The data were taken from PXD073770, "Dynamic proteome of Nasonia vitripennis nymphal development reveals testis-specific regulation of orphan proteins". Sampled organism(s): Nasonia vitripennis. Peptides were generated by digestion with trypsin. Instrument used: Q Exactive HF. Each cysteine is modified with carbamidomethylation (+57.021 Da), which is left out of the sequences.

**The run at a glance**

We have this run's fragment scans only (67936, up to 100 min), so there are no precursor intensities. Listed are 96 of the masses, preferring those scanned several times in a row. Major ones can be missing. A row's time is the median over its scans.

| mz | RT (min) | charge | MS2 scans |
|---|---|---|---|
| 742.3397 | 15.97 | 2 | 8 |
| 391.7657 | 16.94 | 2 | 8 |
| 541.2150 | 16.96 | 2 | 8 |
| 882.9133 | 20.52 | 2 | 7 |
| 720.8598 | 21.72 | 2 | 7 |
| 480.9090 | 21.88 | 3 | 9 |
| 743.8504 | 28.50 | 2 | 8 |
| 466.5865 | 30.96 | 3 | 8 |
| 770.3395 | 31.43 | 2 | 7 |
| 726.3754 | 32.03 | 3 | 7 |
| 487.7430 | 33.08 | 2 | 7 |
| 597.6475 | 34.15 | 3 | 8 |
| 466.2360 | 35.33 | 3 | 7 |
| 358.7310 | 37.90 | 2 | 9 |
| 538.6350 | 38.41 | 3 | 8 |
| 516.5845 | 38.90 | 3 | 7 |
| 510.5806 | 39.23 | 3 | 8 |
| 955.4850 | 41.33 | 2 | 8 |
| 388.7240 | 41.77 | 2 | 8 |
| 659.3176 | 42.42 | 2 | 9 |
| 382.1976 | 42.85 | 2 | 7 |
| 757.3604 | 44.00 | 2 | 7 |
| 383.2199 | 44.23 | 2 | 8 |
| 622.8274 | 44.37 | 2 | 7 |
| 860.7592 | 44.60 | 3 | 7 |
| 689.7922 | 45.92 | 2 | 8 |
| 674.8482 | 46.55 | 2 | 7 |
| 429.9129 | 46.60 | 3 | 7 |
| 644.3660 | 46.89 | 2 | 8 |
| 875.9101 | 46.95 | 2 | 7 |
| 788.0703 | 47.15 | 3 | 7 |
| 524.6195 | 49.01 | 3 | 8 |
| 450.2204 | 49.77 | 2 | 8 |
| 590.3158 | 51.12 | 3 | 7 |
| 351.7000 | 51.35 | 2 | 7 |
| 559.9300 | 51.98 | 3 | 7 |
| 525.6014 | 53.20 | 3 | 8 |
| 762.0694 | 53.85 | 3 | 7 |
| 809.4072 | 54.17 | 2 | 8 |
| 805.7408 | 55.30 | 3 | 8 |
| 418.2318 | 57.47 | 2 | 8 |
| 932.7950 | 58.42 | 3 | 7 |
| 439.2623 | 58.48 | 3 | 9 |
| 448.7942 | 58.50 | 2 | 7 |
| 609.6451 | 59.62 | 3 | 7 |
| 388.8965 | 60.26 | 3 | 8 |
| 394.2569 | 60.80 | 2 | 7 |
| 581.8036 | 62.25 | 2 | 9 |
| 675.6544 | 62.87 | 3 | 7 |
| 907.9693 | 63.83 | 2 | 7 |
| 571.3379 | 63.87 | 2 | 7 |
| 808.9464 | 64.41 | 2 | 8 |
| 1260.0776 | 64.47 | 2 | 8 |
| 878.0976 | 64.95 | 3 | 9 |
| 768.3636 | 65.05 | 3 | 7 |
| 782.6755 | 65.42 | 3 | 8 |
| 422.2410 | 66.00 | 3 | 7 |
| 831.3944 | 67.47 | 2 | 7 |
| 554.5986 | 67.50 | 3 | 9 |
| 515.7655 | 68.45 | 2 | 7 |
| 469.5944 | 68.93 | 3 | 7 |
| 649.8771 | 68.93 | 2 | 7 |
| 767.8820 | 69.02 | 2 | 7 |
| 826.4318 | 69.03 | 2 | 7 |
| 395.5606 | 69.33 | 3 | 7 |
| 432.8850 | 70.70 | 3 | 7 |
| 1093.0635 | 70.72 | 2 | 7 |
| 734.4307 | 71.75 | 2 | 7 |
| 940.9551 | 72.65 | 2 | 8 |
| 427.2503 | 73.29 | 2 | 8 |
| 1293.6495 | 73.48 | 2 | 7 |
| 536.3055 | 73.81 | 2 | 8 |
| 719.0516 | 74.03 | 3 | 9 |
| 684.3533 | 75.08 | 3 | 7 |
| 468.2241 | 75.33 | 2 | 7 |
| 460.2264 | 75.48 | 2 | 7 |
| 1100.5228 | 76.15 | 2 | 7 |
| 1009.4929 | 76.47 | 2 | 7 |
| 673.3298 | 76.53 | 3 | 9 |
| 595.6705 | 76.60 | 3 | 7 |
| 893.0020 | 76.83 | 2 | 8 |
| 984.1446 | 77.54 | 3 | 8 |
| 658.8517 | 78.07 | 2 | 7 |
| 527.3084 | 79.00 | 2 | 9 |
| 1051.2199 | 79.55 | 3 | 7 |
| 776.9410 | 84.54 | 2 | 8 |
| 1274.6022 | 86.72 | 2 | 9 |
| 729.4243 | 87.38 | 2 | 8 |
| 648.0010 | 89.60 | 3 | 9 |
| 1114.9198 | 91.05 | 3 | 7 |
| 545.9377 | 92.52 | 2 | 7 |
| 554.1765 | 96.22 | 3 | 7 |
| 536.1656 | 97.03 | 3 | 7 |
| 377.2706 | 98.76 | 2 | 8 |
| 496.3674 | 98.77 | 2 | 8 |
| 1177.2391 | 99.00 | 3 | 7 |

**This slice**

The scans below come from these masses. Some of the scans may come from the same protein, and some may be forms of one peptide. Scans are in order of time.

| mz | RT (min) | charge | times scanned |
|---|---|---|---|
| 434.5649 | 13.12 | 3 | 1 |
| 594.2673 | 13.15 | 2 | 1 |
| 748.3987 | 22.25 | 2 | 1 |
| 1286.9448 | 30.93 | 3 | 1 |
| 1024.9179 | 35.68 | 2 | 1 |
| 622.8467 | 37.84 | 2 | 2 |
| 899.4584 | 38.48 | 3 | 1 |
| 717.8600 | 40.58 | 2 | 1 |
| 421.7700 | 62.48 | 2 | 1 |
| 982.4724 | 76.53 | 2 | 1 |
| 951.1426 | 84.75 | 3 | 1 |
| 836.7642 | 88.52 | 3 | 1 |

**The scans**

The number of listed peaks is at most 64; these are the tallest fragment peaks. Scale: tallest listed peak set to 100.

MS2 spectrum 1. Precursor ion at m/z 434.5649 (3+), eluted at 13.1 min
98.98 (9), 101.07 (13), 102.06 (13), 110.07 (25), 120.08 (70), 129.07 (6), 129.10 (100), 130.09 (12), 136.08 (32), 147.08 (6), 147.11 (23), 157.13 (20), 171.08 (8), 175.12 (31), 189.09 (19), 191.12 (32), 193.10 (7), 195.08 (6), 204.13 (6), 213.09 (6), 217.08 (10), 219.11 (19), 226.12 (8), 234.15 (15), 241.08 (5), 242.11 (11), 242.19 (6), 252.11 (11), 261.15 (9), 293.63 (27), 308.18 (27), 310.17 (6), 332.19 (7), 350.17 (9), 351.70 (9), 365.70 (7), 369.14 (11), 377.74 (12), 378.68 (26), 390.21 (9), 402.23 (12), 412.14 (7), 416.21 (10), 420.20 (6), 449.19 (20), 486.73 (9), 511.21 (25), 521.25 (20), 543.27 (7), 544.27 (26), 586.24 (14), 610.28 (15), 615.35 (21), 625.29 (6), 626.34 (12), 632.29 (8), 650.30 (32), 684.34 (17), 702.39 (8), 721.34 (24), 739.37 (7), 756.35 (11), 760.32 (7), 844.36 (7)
Interpretation: QEQITSPNTKR
Confidence in the match: 90%
Protein: Nucleoprotein TPR (A0A7M7PX75)
Assigned peaks:
98.98 9 ?
101.07 13 a1
102.06 13 imm. E
110.07 25 ?
120.08 70 ?
129.07 6 ?
129.10 100 ?
130.09 12 ?
136.08 32 ?
147.08 6 ?
147.11 23 ?
157.13 20 ?
171.08 8 ?
175.12 31 y1
189.09 19 ?
191.12 32 ?
193.10 7 ?
195.08 6 ?
204.13 6 ?
213.09 6 ?
217.08 10 ?
219.11 19 ?
226.12 8 ?
234.15 15 ?
241.08 5 b2-NH3
242.11 11 ?
242.19 6 ?
252.11 11 ?
261.15 9 ?
293.63 27 ?
308.18 27 y5(2+)
310.17 6 ?
332.19 7 ?
350.17 9 ?
351.70 9 y6(2+)
365.70 7 ?
369.14 11 b3-NH3
377.74 12 ?
378.68 26 ?
390.21 9 ?
402.23 12 y7(2+)
412.14 7 ?
416.21 10 ?
420.20 6 ?
449.19 20 ?
486.73 9 ?
511.21 25 ?
521.25 20 ?
543.27 7 ?
544.27 26 ?
586.24 14 ?
610.28 15 ?
615.35 21 y5
625.29 6 ?
626.34 12 ?
632.29 8 ?
650.30 32 ?
684.34 17 ?
702.39 8 y6
721.34 24 ?
739.37 7 ?
756.35 11 ?
760.32 7 ?
844.36 7 ?

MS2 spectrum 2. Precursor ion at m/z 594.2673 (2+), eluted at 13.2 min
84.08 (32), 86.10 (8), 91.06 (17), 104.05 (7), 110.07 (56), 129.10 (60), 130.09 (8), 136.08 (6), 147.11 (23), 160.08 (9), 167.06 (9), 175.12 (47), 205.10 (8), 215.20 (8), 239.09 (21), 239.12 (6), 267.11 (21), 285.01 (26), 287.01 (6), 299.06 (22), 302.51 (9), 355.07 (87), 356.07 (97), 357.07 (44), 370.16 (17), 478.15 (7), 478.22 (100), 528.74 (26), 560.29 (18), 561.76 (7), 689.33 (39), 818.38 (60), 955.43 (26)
Interpretation: MTHEEFTHR
Confidence in the match: 99%
Protein: Pre-mRNA-processing-splicing factor 8 (A0A7M7PZM2)
Assigned peaks:
84.08 32 ?
86.10 8 ?
91.06 17 ?
104.05 7 imm. M
110.07 56 imm. H
129.10 60 ?
130.09 8 ?
136.08 6 ?
147.11 23 ?
160.08 9 ?
167.06 9 ?
175.12 47 y1
205.10 8 a2
215.20 8 ?
239.09 21 ?
239.12 6 ?
267.11 21 internal HE
285.01 26 ?
287.01 6 ?
299.06 22 ?
302.51 9 ?
355.07 87 ?
356.07 97 ?
357.07 44 ?
370.16 17 b3
478.15 7 ?
478.22 100 y7(2+)
528.74 26 y8(2+)
560.29 18 y4
561.76 7 ?
689.33 39 y5
818.38 60 y6
955.43 26 y7

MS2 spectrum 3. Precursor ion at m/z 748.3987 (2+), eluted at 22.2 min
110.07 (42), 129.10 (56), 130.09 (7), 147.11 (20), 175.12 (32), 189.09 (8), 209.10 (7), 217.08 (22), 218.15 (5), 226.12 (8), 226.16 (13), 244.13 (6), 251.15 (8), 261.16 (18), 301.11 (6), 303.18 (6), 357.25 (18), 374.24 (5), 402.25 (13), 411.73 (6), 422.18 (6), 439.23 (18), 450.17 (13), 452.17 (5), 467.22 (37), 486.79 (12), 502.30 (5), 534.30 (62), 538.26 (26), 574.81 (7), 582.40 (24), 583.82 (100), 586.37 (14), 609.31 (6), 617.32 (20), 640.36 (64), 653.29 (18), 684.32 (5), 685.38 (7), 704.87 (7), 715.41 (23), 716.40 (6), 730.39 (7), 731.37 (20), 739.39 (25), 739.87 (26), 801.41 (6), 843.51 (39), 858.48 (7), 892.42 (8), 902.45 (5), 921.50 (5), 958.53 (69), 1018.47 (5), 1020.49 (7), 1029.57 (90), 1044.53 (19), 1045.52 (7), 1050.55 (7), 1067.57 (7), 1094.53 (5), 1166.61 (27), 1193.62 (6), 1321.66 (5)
Interpretation: SELHADKEALVQR
Confidence in the match: 99%
Protein: Nucleoprotein TPR (A0A7M7PX75)
Assigned peaks:
110.07 42 imm. H
129.10 56 ?
130.09 7 ?
147.11 20 ?
175.12 32 y1
189.09 8 a2
209.10 7 internal HA
217.08 22 b2
218.15 5 ?
226.12 8 ?
226.16 13 ?
244.13 6 internal DK
251.15 8 internal LH
261.16 18 ?
301.11 6 ?
303.18 6 y2
357.25 18 ?
374.24 5 ?
402.25 13 y3
411.73 6 ?
422.18 6 ?
439.23 18 a4
450.17 13 ?
452.17 5 ?
467.22 37 b4
486.79 12 ?
502.30 5 ?
534.30 62 ?
538.26 26 b5
574.81 7 y10-H2O(2+)
582.40 24 ?
583.82 100 y10(2+)
586.37 14 y5
609.31 6 ?
617.32 20 ?
640.36 64 y11(2+)
653.29 18 b6
684.32 5 ?
685.38 7 ?
704.87 7 y12(2+)
715.41 23 y6
716.40 6 ?
730.39 7 ?
731.37 20 ?
739.39 25 parent-H2O(2+)
739.87 26 parent-NH3(2+)
801.41 6 ?
843.51 39 y7
858.48 7 ?
892.42 8 b8-H2O
902.45 5 ?
921.50 5 ?
958.53 69 y8
1018.47 5 ?
1020.49 7 ?
1029.57 90 y9
1044.53 19 ?
1045.52 7 ?
1050.55 7 ?
1067.57 7 ?
1094.53 5 b10
1166.61 27 y10
1193.62 6 b11
1321.66 5 b12

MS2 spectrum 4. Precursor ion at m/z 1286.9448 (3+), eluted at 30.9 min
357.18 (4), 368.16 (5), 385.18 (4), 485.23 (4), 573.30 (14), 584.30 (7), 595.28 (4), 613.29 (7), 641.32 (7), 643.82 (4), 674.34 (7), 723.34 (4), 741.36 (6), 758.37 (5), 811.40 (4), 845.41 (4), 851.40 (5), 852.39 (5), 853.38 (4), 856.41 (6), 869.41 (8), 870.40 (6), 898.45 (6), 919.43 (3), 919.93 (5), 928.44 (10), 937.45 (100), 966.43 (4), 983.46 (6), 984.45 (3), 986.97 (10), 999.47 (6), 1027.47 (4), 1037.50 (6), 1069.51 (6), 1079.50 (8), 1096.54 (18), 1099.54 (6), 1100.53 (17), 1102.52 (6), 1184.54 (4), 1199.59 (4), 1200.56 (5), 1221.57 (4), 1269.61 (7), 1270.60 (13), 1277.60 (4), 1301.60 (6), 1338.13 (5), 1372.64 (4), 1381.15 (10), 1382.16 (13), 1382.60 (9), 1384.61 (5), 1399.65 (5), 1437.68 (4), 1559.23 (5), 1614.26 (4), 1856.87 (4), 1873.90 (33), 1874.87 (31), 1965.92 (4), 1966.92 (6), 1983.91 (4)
Interpretation: VEQQQQQNISTDQQQTVPSSSTQSVTTSHTPNSQK isolated at M+2
Confidence in the match: 90%
Protein: Nucleoprotein TPR (A0A7M7PX75)
Assigned peaks:
357.18 4 b3
368.16 5 ?
385.18 4 internal QQQ
485.23 4 b4
573.30 14 y5
584.30 7 ?
595.28 4 b5-H2O
613.29 7 b5
641.32 7 ?
643.82 4 y12(2+)
674.34 7 y6
723.34 4 b6-H2O
741.36 6 b6
758.37 5 y14(2+)
811.40 4 y7
845.41 4 y16(2+)
851.40 5 b7-H2O
852.39 5 b7-NH3
853.38 4 ?
856.41 6 ?
869.41 8 b7
870.40 6 ?
898.45 6 y8
919.43 3 ?
919.93 5 ?
928.44 10 y18-H2O(2+)
937.45 100 y18(2+)
966.43 4 b8-NH3
983.46 6 b8
984.45 3 ?
986.97 10 y19(2+)
999.47 6 y9
1027.47 4 ?
1037.50 6 y20(2+)
1069.51 6 ?
1079.50 8 b9-NH3
1096.54 18 b9
1099.54 6 ?
1100.53 17 y10
1102.52 6 ?
1184.54 4 ?
1199.59 4 y11
1200.56 5 ?
1221.57 4 ?
1269.61 7 y12-NH3
1270.60 13 ?
1277.60 4 ?
1301.60 6 ?
1338.13 5 ?
1372.64 4 y26-NH3(2+)
1381.15 10 y26(2+)
1382.16 13 ?
1382.60 9 b12-NH3
1384.61 5 ?
1399.65 5 b12
1437.68 4 y27(2+)
1559.23 5 ?
1614.26 4 y30-NH3(2+)
1856.87 4 y18-NH3
1873.90 33 y18
1874.87 31 ?
1965.92 4 b17-H2O
1966.92 6 b17-NH3
1983.91 4 b17

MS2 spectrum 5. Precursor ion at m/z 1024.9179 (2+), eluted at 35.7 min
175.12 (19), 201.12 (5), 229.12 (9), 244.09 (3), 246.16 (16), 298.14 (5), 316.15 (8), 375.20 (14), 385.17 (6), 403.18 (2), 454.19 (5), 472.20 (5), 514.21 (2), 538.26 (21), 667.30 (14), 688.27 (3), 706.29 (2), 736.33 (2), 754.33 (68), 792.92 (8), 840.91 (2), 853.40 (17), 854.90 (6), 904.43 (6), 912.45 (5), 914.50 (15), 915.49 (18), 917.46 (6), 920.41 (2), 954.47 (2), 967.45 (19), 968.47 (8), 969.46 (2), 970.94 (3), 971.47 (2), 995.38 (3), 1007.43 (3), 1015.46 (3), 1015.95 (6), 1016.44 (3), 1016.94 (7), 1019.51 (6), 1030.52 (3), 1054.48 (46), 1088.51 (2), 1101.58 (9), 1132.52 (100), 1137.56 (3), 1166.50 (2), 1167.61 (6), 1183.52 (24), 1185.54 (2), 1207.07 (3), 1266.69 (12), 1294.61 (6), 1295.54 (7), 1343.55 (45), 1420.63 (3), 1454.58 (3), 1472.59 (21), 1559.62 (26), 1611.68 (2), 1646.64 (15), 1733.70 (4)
Interpretation: LDSSSSECESNVSEYEAR
Confidence in the match: 99%
Protein: Nucleoprotein TPR (A0A7M7PX75)
Assigned peaks:
175.12 19 y1
201.12 5 a2
229.12 9 b2
244.09 3 ?
246.16 16 y2
298.14 5 b3-H2O
316.15 8 b3
375.20 14 y3
385.17 6 b4-H2O
403.18 2 b4
454.19 5 ?
472.20 5 b5-H2O
514.21 2 ?
538.26 21 y4
667.30 14 y5
688.27 3 b7-H2O
706.29 2 b7
736.33 2 y6-H2O
754.33 68 y6
792.92 8 ?
840.91 2 ?
853.40 17 y7
854.90 6 ?
904.43 6 ?
912.45 5 ?
914.50 15 ?
915.49 18 ?
917.46 6 ?
920.41 2 ?
954.47 2 ?
967.45 19 y8
968.47 8 ?
969.46 2 ?
970.94 3 ?
971.47 2 ?
995.38 3 ?
1007.43 3 ?
1015.46 3 ?
1015.95 6 ?
1016.44 3 ?
1016.94 7 ?
1019.51 6 ?
1030.52 3 ?
1054.48 46 y9
1088.51 2 ?
1101.58 9 ?
1132.52 100 ?
1137.56 3 ?
1166.50 2 y10-NH3
1167.61 6 ?
1183.52 24 y10
1185.54 2 ?
1207.07 3 ?
1266.69 12 ?
1294.61 6 ?
1295.54 7 ?
1343.55 45 y11
1420.63 3 ?
1454.58 3 y12-H2O
1472.59 21 y12
1559.62 26 y13
1611.68 2 ?
1646.64 15 ?
1733.70 4 y15

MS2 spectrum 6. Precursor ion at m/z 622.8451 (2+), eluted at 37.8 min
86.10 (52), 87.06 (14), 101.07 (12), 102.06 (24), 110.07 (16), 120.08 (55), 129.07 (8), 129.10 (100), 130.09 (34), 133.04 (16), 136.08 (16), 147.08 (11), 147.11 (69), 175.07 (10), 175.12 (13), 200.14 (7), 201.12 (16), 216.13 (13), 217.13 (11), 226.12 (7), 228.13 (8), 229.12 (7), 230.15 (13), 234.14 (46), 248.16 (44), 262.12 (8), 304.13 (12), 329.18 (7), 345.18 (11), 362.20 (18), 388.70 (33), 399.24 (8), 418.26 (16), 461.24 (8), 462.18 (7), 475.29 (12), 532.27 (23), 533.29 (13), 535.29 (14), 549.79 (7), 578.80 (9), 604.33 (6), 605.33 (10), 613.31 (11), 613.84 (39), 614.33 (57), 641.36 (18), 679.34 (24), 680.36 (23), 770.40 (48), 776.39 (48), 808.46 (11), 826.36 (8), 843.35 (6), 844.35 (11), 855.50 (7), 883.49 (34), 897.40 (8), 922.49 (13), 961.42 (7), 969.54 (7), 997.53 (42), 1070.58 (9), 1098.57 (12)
Interpretation: unassigned
Seems to contain ions of: CPGFKQDGAEPFADQAK, 3+, precursor 622.62. Ions: y1 147.11, y4 461.24, b4 462.18, y5 532.27, y6 679.34, y7 776.39, b9 961.42

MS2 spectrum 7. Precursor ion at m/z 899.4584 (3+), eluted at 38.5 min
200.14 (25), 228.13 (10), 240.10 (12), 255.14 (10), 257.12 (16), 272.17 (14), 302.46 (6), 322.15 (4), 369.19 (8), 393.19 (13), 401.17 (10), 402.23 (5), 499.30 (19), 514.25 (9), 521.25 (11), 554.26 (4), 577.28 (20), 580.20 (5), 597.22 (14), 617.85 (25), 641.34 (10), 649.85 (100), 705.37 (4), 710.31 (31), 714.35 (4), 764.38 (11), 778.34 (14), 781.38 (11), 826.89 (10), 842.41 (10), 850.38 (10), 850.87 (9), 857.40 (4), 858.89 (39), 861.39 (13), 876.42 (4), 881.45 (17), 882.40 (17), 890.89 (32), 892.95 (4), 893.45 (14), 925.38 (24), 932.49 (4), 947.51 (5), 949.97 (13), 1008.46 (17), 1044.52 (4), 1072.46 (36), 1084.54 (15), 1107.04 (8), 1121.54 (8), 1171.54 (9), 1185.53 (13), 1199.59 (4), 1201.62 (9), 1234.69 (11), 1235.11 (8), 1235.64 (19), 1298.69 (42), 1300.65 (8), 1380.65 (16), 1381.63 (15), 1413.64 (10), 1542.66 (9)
Interpretation: QVAGQSNINTGVNDPPTANIKPM[Oxidation]SAR
Confidence in the match: 90%
Protein: Nucleoprotein TPR (A0A7M7PX75)
Assigned peaks:
200.14 25 a2
228.13 10 b2
240.10 12 ?
255.14 10 ?
257.12 16 internal AGQ
272.17 14 ?
302.46 6 ?
322.15 4 ?
369.19 8 ?
393.19 13 ?
401.17 10 ?
402.23 5 ?
499.30 19 ?
514.25 9 ?
521.25 11 ?
554.26 4 b6-NH3
577.28 20 y5
580.20 5 ?
597.22 14 ?
617.85 25 y12-CH4SO(2+)
641.34 10 y12-NH3(2+)
649.85 100 y12(2+)
705.37 4 y6
710.31 31 ?
714.35 4 ?
764.38 11 y14(2+)
778.34 14 ?
781.38 11 b8-NH3
826.89 10 ?
842.41 10 y16(2+)
850.38 10 ?
850.87 9 ?
857.40 4 ?
858.89 39 ?
861.39 13 ?
876.42 4 ?
881.45 17 ?
882.40 17 ?
890.89 32 ?
892.95 4 y17(2+)
893.45 14 parent-H2O(3+)
925.38 24 ?
932.49 4 y8
947.51 5 ?
949.97 13 y18(2+)
1008.46 17 ?
1044.52 4 ?
1072.46 36 ?
1084.54 15 ?
1107.04 8 y21(2+)
1121.54 8 ?
1171.54 9 ?
1185.53 13 ?
1199.59 4 y23(2+)
1201.62 9 y11
1234.69 11 y12-CH4SO
1235.11 8 y24(2+)
1235.64 19 ?
1298.69 42 y12
1300.65 8 ?
1380.65 16 b14-H2O
1381.63 15 b14-NH3
1413.64 10 ?
1542.66 9 ?

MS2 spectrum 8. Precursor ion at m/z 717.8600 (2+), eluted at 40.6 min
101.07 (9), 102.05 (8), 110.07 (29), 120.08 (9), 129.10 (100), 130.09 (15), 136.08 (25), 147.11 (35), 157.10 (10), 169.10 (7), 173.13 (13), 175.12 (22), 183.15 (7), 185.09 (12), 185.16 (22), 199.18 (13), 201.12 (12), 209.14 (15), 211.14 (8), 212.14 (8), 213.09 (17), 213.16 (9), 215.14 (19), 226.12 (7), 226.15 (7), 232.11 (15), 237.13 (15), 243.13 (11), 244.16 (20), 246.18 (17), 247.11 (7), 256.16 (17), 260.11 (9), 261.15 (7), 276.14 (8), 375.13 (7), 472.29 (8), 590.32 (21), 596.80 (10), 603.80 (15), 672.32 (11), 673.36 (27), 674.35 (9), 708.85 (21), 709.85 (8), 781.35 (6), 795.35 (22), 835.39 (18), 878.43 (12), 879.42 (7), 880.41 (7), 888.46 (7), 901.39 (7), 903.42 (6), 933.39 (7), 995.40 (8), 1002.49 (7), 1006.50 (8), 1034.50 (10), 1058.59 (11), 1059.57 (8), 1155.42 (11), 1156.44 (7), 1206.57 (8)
Interpretation: ELADKDAMLSDVK
Confidence in the match: 90%
Protein: Nucleoprotein TPR (A0A7M7PX75)
Assigned peaks:
101.07 9 ?
102.05 8 a1
110.07 29 ?
120.08 9 ?
129.10 100 y1-H2O
130.09 15 y1-NH3
136.08 25 ?
147.11 35 y1
157.10 10 ?
169.10 7 ?
173.13 13 ?
175.12 22 ?
183.15 7 ?
185.09 12 ?
185.16 22 ?
199.18 13 ?
201.12 12 ?
209.14 15 ?
211.14 8 ?
212.14 8 ?
213.09 17 ?
213.16 9 ?
215.14 19 a2
226.12 7 ?
226.15 7 ?
232.11 15 ?
237.13 15 ?
243.13 11 b2
244.16 20 ?
246.18 17 y2
247.11 7 ?
256.16 17 ?
260.11 9 ?
261.15 7 ?
276.14 8 ?
375.13 7 ?
472.29 8 ?
590.32 21 ?
596.80 10 y11(2+)
603.80 15 ?
672.32 11 b6
673.36 27 ?
674.35 9 y6-H2O
708.85 21 parent-H2O(2+)
709.85 8 ?
781.35 6 ?
795.35 22 ?
835.39 18 ?
878.43 12 y8
879.42 7 ?
880.41 7 ?
888.46 7 ?
901.39 7 ?
903.42 6 ?
933.39 7 ?
995.40 8 ?
1002.49 7 ?
1006.50 8 ?
1034.50 10 ?
1058.59 11 ?
1059.57 8 ?
1155.42 11 ?
1156.44 7 ?
1206.57 8 ?

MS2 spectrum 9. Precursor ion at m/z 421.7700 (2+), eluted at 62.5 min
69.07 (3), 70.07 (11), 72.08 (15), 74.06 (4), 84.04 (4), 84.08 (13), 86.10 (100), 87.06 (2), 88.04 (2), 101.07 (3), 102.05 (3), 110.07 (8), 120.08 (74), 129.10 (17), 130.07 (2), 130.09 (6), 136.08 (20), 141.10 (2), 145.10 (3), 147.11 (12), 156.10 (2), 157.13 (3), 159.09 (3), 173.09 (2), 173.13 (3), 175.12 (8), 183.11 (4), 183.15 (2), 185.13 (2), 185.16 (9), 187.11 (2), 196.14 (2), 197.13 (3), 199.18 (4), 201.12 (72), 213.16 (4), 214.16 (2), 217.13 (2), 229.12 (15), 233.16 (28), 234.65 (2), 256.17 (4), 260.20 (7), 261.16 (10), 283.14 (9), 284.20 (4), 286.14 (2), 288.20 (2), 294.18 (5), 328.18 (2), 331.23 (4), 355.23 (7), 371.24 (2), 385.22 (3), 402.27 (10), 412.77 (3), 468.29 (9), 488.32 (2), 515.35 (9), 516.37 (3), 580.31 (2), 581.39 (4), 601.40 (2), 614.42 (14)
Interpretation: DIVIAALK
Confidence in the match: 99%
Protein: Cortactin-binding protein-2 N-terminal domain-containing protein (100119437, A0A7M7G882)
Assigned peaks:
69.07 3 ?
70.07 11 ?
72.08 15 imm. V
74.06 4 ?
84.04 4 ?
84.08 13 imm. K-NH3
86.10 100 imm. L/I
87.06 2 ?
88.04 2 a1
101.07 3 ?
102.05 3 ?
110.07 8 ?
120.08 74 ?
129.10 17 y1-H2O
130.07 2 ?
130.09 6 y1-NH3
136.08 20 ?
141.10 2 ?
145.10 3 ?
147.11 12 y1
156.10 2 ?
157.13 3 internal IA-CO
159.09 3 ?
173.09 2 ?
173.13 3 ?
175.12 8 ?
183.11 4 ?
183.15 2 ?
185.13 2 internal IA
185.16 9 internal IV-CO
187.11 2 ?
196.14 2 ?
197.13 3 ?
199.18 4 ?
201.12 72 a2
213.16 4 internal IV
214.16 2 ?
217.13 2 ?
229.12 15 b2
233.16 28 ?
234.65 2 ?
256.17 4 internal IAA
260.20 7 y2
261.16 10 ?
283.14 9 ?
284.20 4 internal VIA
286.14 2 ?
288.20 2 ?
294.18 5 ?
328.18 2 b3
331.23 4 y3
355.23 7 internal VIAA
371.24 2 ?
385.22 3 ?
402.27 10 y4
412.77 3 ?
468.29 9 ?
488.32 2 ?
515.35 9 y5
516.37 3 ?
580.31 2 ?
581.39 4 ?
601.40 2 ?
614.42 14 y6

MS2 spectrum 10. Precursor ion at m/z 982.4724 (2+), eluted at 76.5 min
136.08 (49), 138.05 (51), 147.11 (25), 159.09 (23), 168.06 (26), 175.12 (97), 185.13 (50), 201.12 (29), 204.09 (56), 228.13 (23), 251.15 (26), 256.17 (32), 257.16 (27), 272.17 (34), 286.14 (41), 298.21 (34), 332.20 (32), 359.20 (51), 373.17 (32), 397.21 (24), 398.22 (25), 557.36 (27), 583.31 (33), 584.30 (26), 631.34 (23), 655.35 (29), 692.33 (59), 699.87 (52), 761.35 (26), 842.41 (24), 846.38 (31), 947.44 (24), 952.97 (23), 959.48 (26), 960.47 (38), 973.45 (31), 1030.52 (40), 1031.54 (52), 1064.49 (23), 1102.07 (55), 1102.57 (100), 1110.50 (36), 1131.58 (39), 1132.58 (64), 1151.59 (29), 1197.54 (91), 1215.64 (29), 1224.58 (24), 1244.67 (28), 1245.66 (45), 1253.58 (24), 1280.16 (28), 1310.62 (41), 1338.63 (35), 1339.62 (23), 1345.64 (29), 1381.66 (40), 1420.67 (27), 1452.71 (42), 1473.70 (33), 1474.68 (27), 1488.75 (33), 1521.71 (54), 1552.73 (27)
Interpretation: STTTVQWENSFVSVYSK isolated at M+1
Confidence in the match: 55%
Could also be: STTTVQ[Deamidated]WENSFVSVYSK (confidence 25%); other (confidence 20%)
The extra dalton could be deamidation or an isotope peak.
Protein: Pre-mRNA-processing-splicing factor 8 (A0A7M7PZM2), if the peptide is right
Assigned peaks (top candidate):
136.08 49 imm. Y
138.05 51 ?
147.11 25 y1
159.09 23 imm. W
168.06 26 ?
175.12 97 ?
185.13 50 ?
201.12 29 ?
204.09 56 ?
228.13 23 ?
251.15 26 ?
256.17 32 ?
257.16 27 ?
272.17 34 ?
286.14 41 ?
298.21 34 ?
332.20 32 ?
359.20 51 ?
373.17 32 b4-H2O
397.21 24 y3
398.22 25 ?
557.36 27 ?
583.31 33 y5
584.30 26 ?
631.34 23 ?
655.35 29 ?
692.33 59 ?
699.87 52 ?
761.35 26 ?
842.41 24 ?
846.38 31 ?
947.44 24 ?
952.97 23 ?
959.48 26 ?
960.47 38 ?
973.45 31 ?
1030.52 40 y9
1031.54 52 ?
1064.49 23 ?
1102.07 55 ?
1102.57 100 ?
1110.50 36 ?
1131.58 39 ?
1132.58 64 ?
1151.59 29 ?
1197.54 91 ?
1215.64 29 ?
1224.58 24 ?
1244.67 28 ?
1245.66 45 ?
1253.58 24 ?
1280.16 28 ?
1310.62 41 ?
1338.63 35 ?
1339.62 23 ?
1345.64 29 y11
1381.66 40 ?
1420.67 27 ?
1452.71 42 ?
1473.70 33 y12
1474.68 27 ?
1488.75 33 ?
1521.71 54 ?
1552.73 27 ?

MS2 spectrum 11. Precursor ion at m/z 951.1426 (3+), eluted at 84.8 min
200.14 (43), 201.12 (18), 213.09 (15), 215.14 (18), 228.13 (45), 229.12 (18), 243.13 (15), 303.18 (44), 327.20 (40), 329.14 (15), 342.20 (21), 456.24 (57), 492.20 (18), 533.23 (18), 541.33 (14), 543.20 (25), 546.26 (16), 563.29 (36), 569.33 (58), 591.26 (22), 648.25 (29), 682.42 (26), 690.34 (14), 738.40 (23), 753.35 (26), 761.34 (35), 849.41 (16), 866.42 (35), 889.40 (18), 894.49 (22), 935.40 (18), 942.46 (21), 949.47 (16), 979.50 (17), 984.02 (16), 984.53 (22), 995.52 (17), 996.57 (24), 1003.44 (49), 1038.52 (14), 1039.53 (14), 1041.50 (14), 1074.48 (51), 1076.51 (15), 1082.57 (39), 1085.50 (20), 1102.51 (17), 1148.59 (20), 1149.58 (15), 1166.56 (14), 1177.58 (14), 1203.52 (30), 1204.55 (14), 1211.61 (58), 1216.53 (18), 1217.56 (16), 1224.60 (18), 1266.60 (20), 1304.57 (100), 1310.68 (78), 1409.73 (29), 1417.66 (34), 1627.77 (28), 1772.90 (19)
Interpretation: NLVEIIPDSENPLITEANQLDDDQR
Confidence in the match: 90%
Protein: Nucleoprotein TPR (A0A7M7PX75)
Assigned peaks:
200.14 43 a2
201.12 18 internal VE-CO
213.09 15 internal PD
215.14 18 internal IT
228.13 45 b2
229.12 18 internal VE
243.13 15 internal EI
303.18 44 y2
327.20 40 b3
329.14 15 ?
342.20 21 internal LVE
456.24 57 b4
492.20 18 ?
533.23 18 y4
541.33 14 a5
543.20 25 ?
546.26 16 ?
563.29 36 ?
569.33 58 b5
591.26 22 ?
648.25 29 y5
682.42 26 b6
690.34 14 ?
738.40 23 ?
753.35 26 ?
761.34 35 y6
849.41 16 ?
866.42 35 ?
889.40 18 y7
894.49 22 b8
935.40 18 ?
942.46 21 ?
949.47 16 ?
979.50 17 ?
984.02 16 ?
984.53 22 ?
995.52 17 ?
996.57 24 ?
1003.44 49 y8
1038.52 14 ?
1039.53 14 ?
1041.50 14 ?
1074.48 51 y9
1076.51 15 ?
1082.57 39 ?
1085.50 20 y19(2+)
1102.51 17 ?
1148.59 20 ?
1149.58 15 ?
1166.56 14 ?
1177.58 14 ?
1203.52 30 y10
1204.55 14 ?
1211.61 58 ?
1216.53 18 ?
1217.56 16 ?
1224.60 18 b11
1266.60 20 ?
1304.57 100 y11
1310.68 78 ?
1409.73 29 ?
1417.66 34 y12
1627.77 28 y14
1772.90 19 ?

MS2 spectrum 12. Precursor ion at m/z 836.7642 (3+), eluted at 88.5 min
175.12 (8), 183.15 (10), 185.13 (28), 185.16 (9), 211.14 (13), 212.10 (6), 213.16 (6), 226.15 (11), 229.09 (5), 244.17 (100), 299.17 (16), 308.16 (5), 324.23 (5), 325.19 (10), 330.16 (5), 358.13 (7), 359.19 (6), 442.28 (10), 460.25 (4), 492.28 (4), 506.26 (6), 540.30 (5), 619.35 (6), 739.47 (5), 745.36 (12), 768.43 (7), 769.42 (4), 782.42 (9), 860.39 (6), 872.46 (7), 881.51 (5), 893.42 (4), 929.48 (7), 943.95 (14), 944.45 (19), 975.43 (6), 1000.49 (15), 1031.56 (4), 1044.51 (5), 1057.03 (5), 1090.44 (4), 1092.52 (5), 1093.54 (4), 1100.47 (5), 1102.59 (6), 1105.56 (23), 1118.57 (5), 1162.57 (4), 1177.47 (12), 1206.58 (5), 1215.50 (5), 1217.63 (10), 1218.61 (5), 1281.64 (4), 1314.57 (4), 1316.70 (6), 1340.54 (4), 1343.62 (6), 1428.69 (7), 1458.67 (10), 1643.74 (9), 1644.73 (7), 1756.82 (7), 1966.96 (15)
Interpretation: LANPLLTDLVDHNYFYLFDPK
Confidence in the match: 99%
Protein: Pre-mRNA-processing-splicing factor 8 (A0A7M7PZM2)
Assigned peaks:
175.12 8 ?
183.15 10 internal PL-CO
185.13 28 b2
185.16 9 internal LV-CO
211.14 13 internal PL
212.10 6 internal NP
213.16 6 internal LV
226.15 11 y2-H2O
229.09 5 ?
244.17 100 y2
299.17 16 b3
308.16 5 ?
324.23 5 internal PLL
325.19 10 internal NPL
330.16 5 internal LTD
358.13 7 ?
359.19 6 y3
442.28 10 ?
460.25 4 ?
492.28 4 b5-NH3
506.26 6 y4
540.30 5 internal PLLTD
619.35 6 y5
739.47 5 ?
745.36 12 ?
768.43 7 ?
769.42 4 ?
782.42 9 y6
860.39 6 ?
872.46 7 ?
881.51 5 ?
893.42 4 y14(2+)
929.48 7 y7
943.95 14 y15(2+)
944.45 19 y15(2+) iso1
975.43 6 ?
1000.49 15 y16(2+)
1031.56 4 ?
1044.51 5 ?
1057.03 5 y17(2+)
1090.44 4 ?
1092.52 5 ?
1093.54 4 ?
1100.47 5 ?
1102.59 6 ?
1105.56 23 y18(2+)
1118.57 5 ?
1162.57 4 y19(2+)
1177.47 12 ?
1206.58 5 y9
1215.50 5 ?
1217.63 10 ?
1218.61 5 ?
1281.64 4 ?
1314.57 4 ?
1316.70 6 ?
1340.54 4 ?
1343.62 6 y10
1428.69 7 ?
1458.67 10 y11
1643.74 9 ?
1644.73 7 ?
1756.82 7 ?
1966.96 15 ?

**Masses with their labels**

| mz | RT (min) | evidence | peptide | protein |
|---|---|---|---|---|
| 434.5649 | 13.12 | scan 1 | QEQITSPNTKR | Nucleoprotein TPR (A0A7M7PX75) |
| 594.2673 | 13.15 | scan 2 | MTHEEFTHR | Pre-mRNA-processing-splicing factor 8 (A0A7M7PZM2) |
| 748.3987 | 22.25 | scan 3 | SELHADKEALVQR | Nucleoprotein TPR (A0A7M7PX75) |
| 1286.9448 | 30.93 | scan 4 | VEQQQQQNISTDQQQTVPSSSTQSVTTSHTPNSQK isolated at M+2 | Nucleoprotein TPR (A0A7M7PX75) |
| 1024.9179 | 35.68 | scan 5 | LDSSSSECESNVSEYEAR | Nucleoprotein TPR (A0A7M7PX75) |
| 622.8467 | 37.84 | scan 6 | unknown | - |
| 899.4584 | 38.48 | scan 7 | QVAGQSNINTGVNDPPTANIKPM[Oxidation]SAR | Nucleoprotein TPR (A0A7M7PX75) |
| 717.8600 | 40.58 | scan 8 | ELADKDAMLSDVK | Nucleoprotein TPR (A0A7M7PX75) |
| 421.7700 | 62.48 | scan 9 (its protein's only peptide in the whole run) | DIVIAALK | Cortactin-binding protein-2 N-terminal domain-containing protein (A0A7M7G882) (rests on one peptide) |
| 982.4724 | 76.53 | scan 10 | STTTVQWENSFVSVYSK isolated at M+1 (uncertain) | Pre-mRNA-processing-splicing factor 8 (A0A7M7PZM2), if the peptide is right |
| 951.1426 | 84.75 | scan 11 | NLVEIIPDSENPLITEANQLDDDQR | Nucleoprotein TPR (A0A7M7PX75) |
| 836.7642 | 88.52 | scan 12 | LANPLLTDLVDHNYFYLFDPK | Pre-mRNA-processing-splicing factor 8 (A0A7M7PZM2) |

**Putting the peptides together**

- Scans 1, 3, 4, 5, 7, 8 and 11: 7 peptides of Nucleoprotein TPR (A0A7M7PX75). These scans cover residues 1457-1469, 1612-1629, 1649-1661, 1668-1693, 1813-1847, 1869-1879 and 2191-2215 of its 2352 residues.
- Scans 2 and 12: 2 peptides of Pre-mRNA-processing-splicing factor 8 (A0A7M7PZM2). These scans cover residues 286-306 and 1247-1255 of its 2380 residues. Scan 10 may belong here too.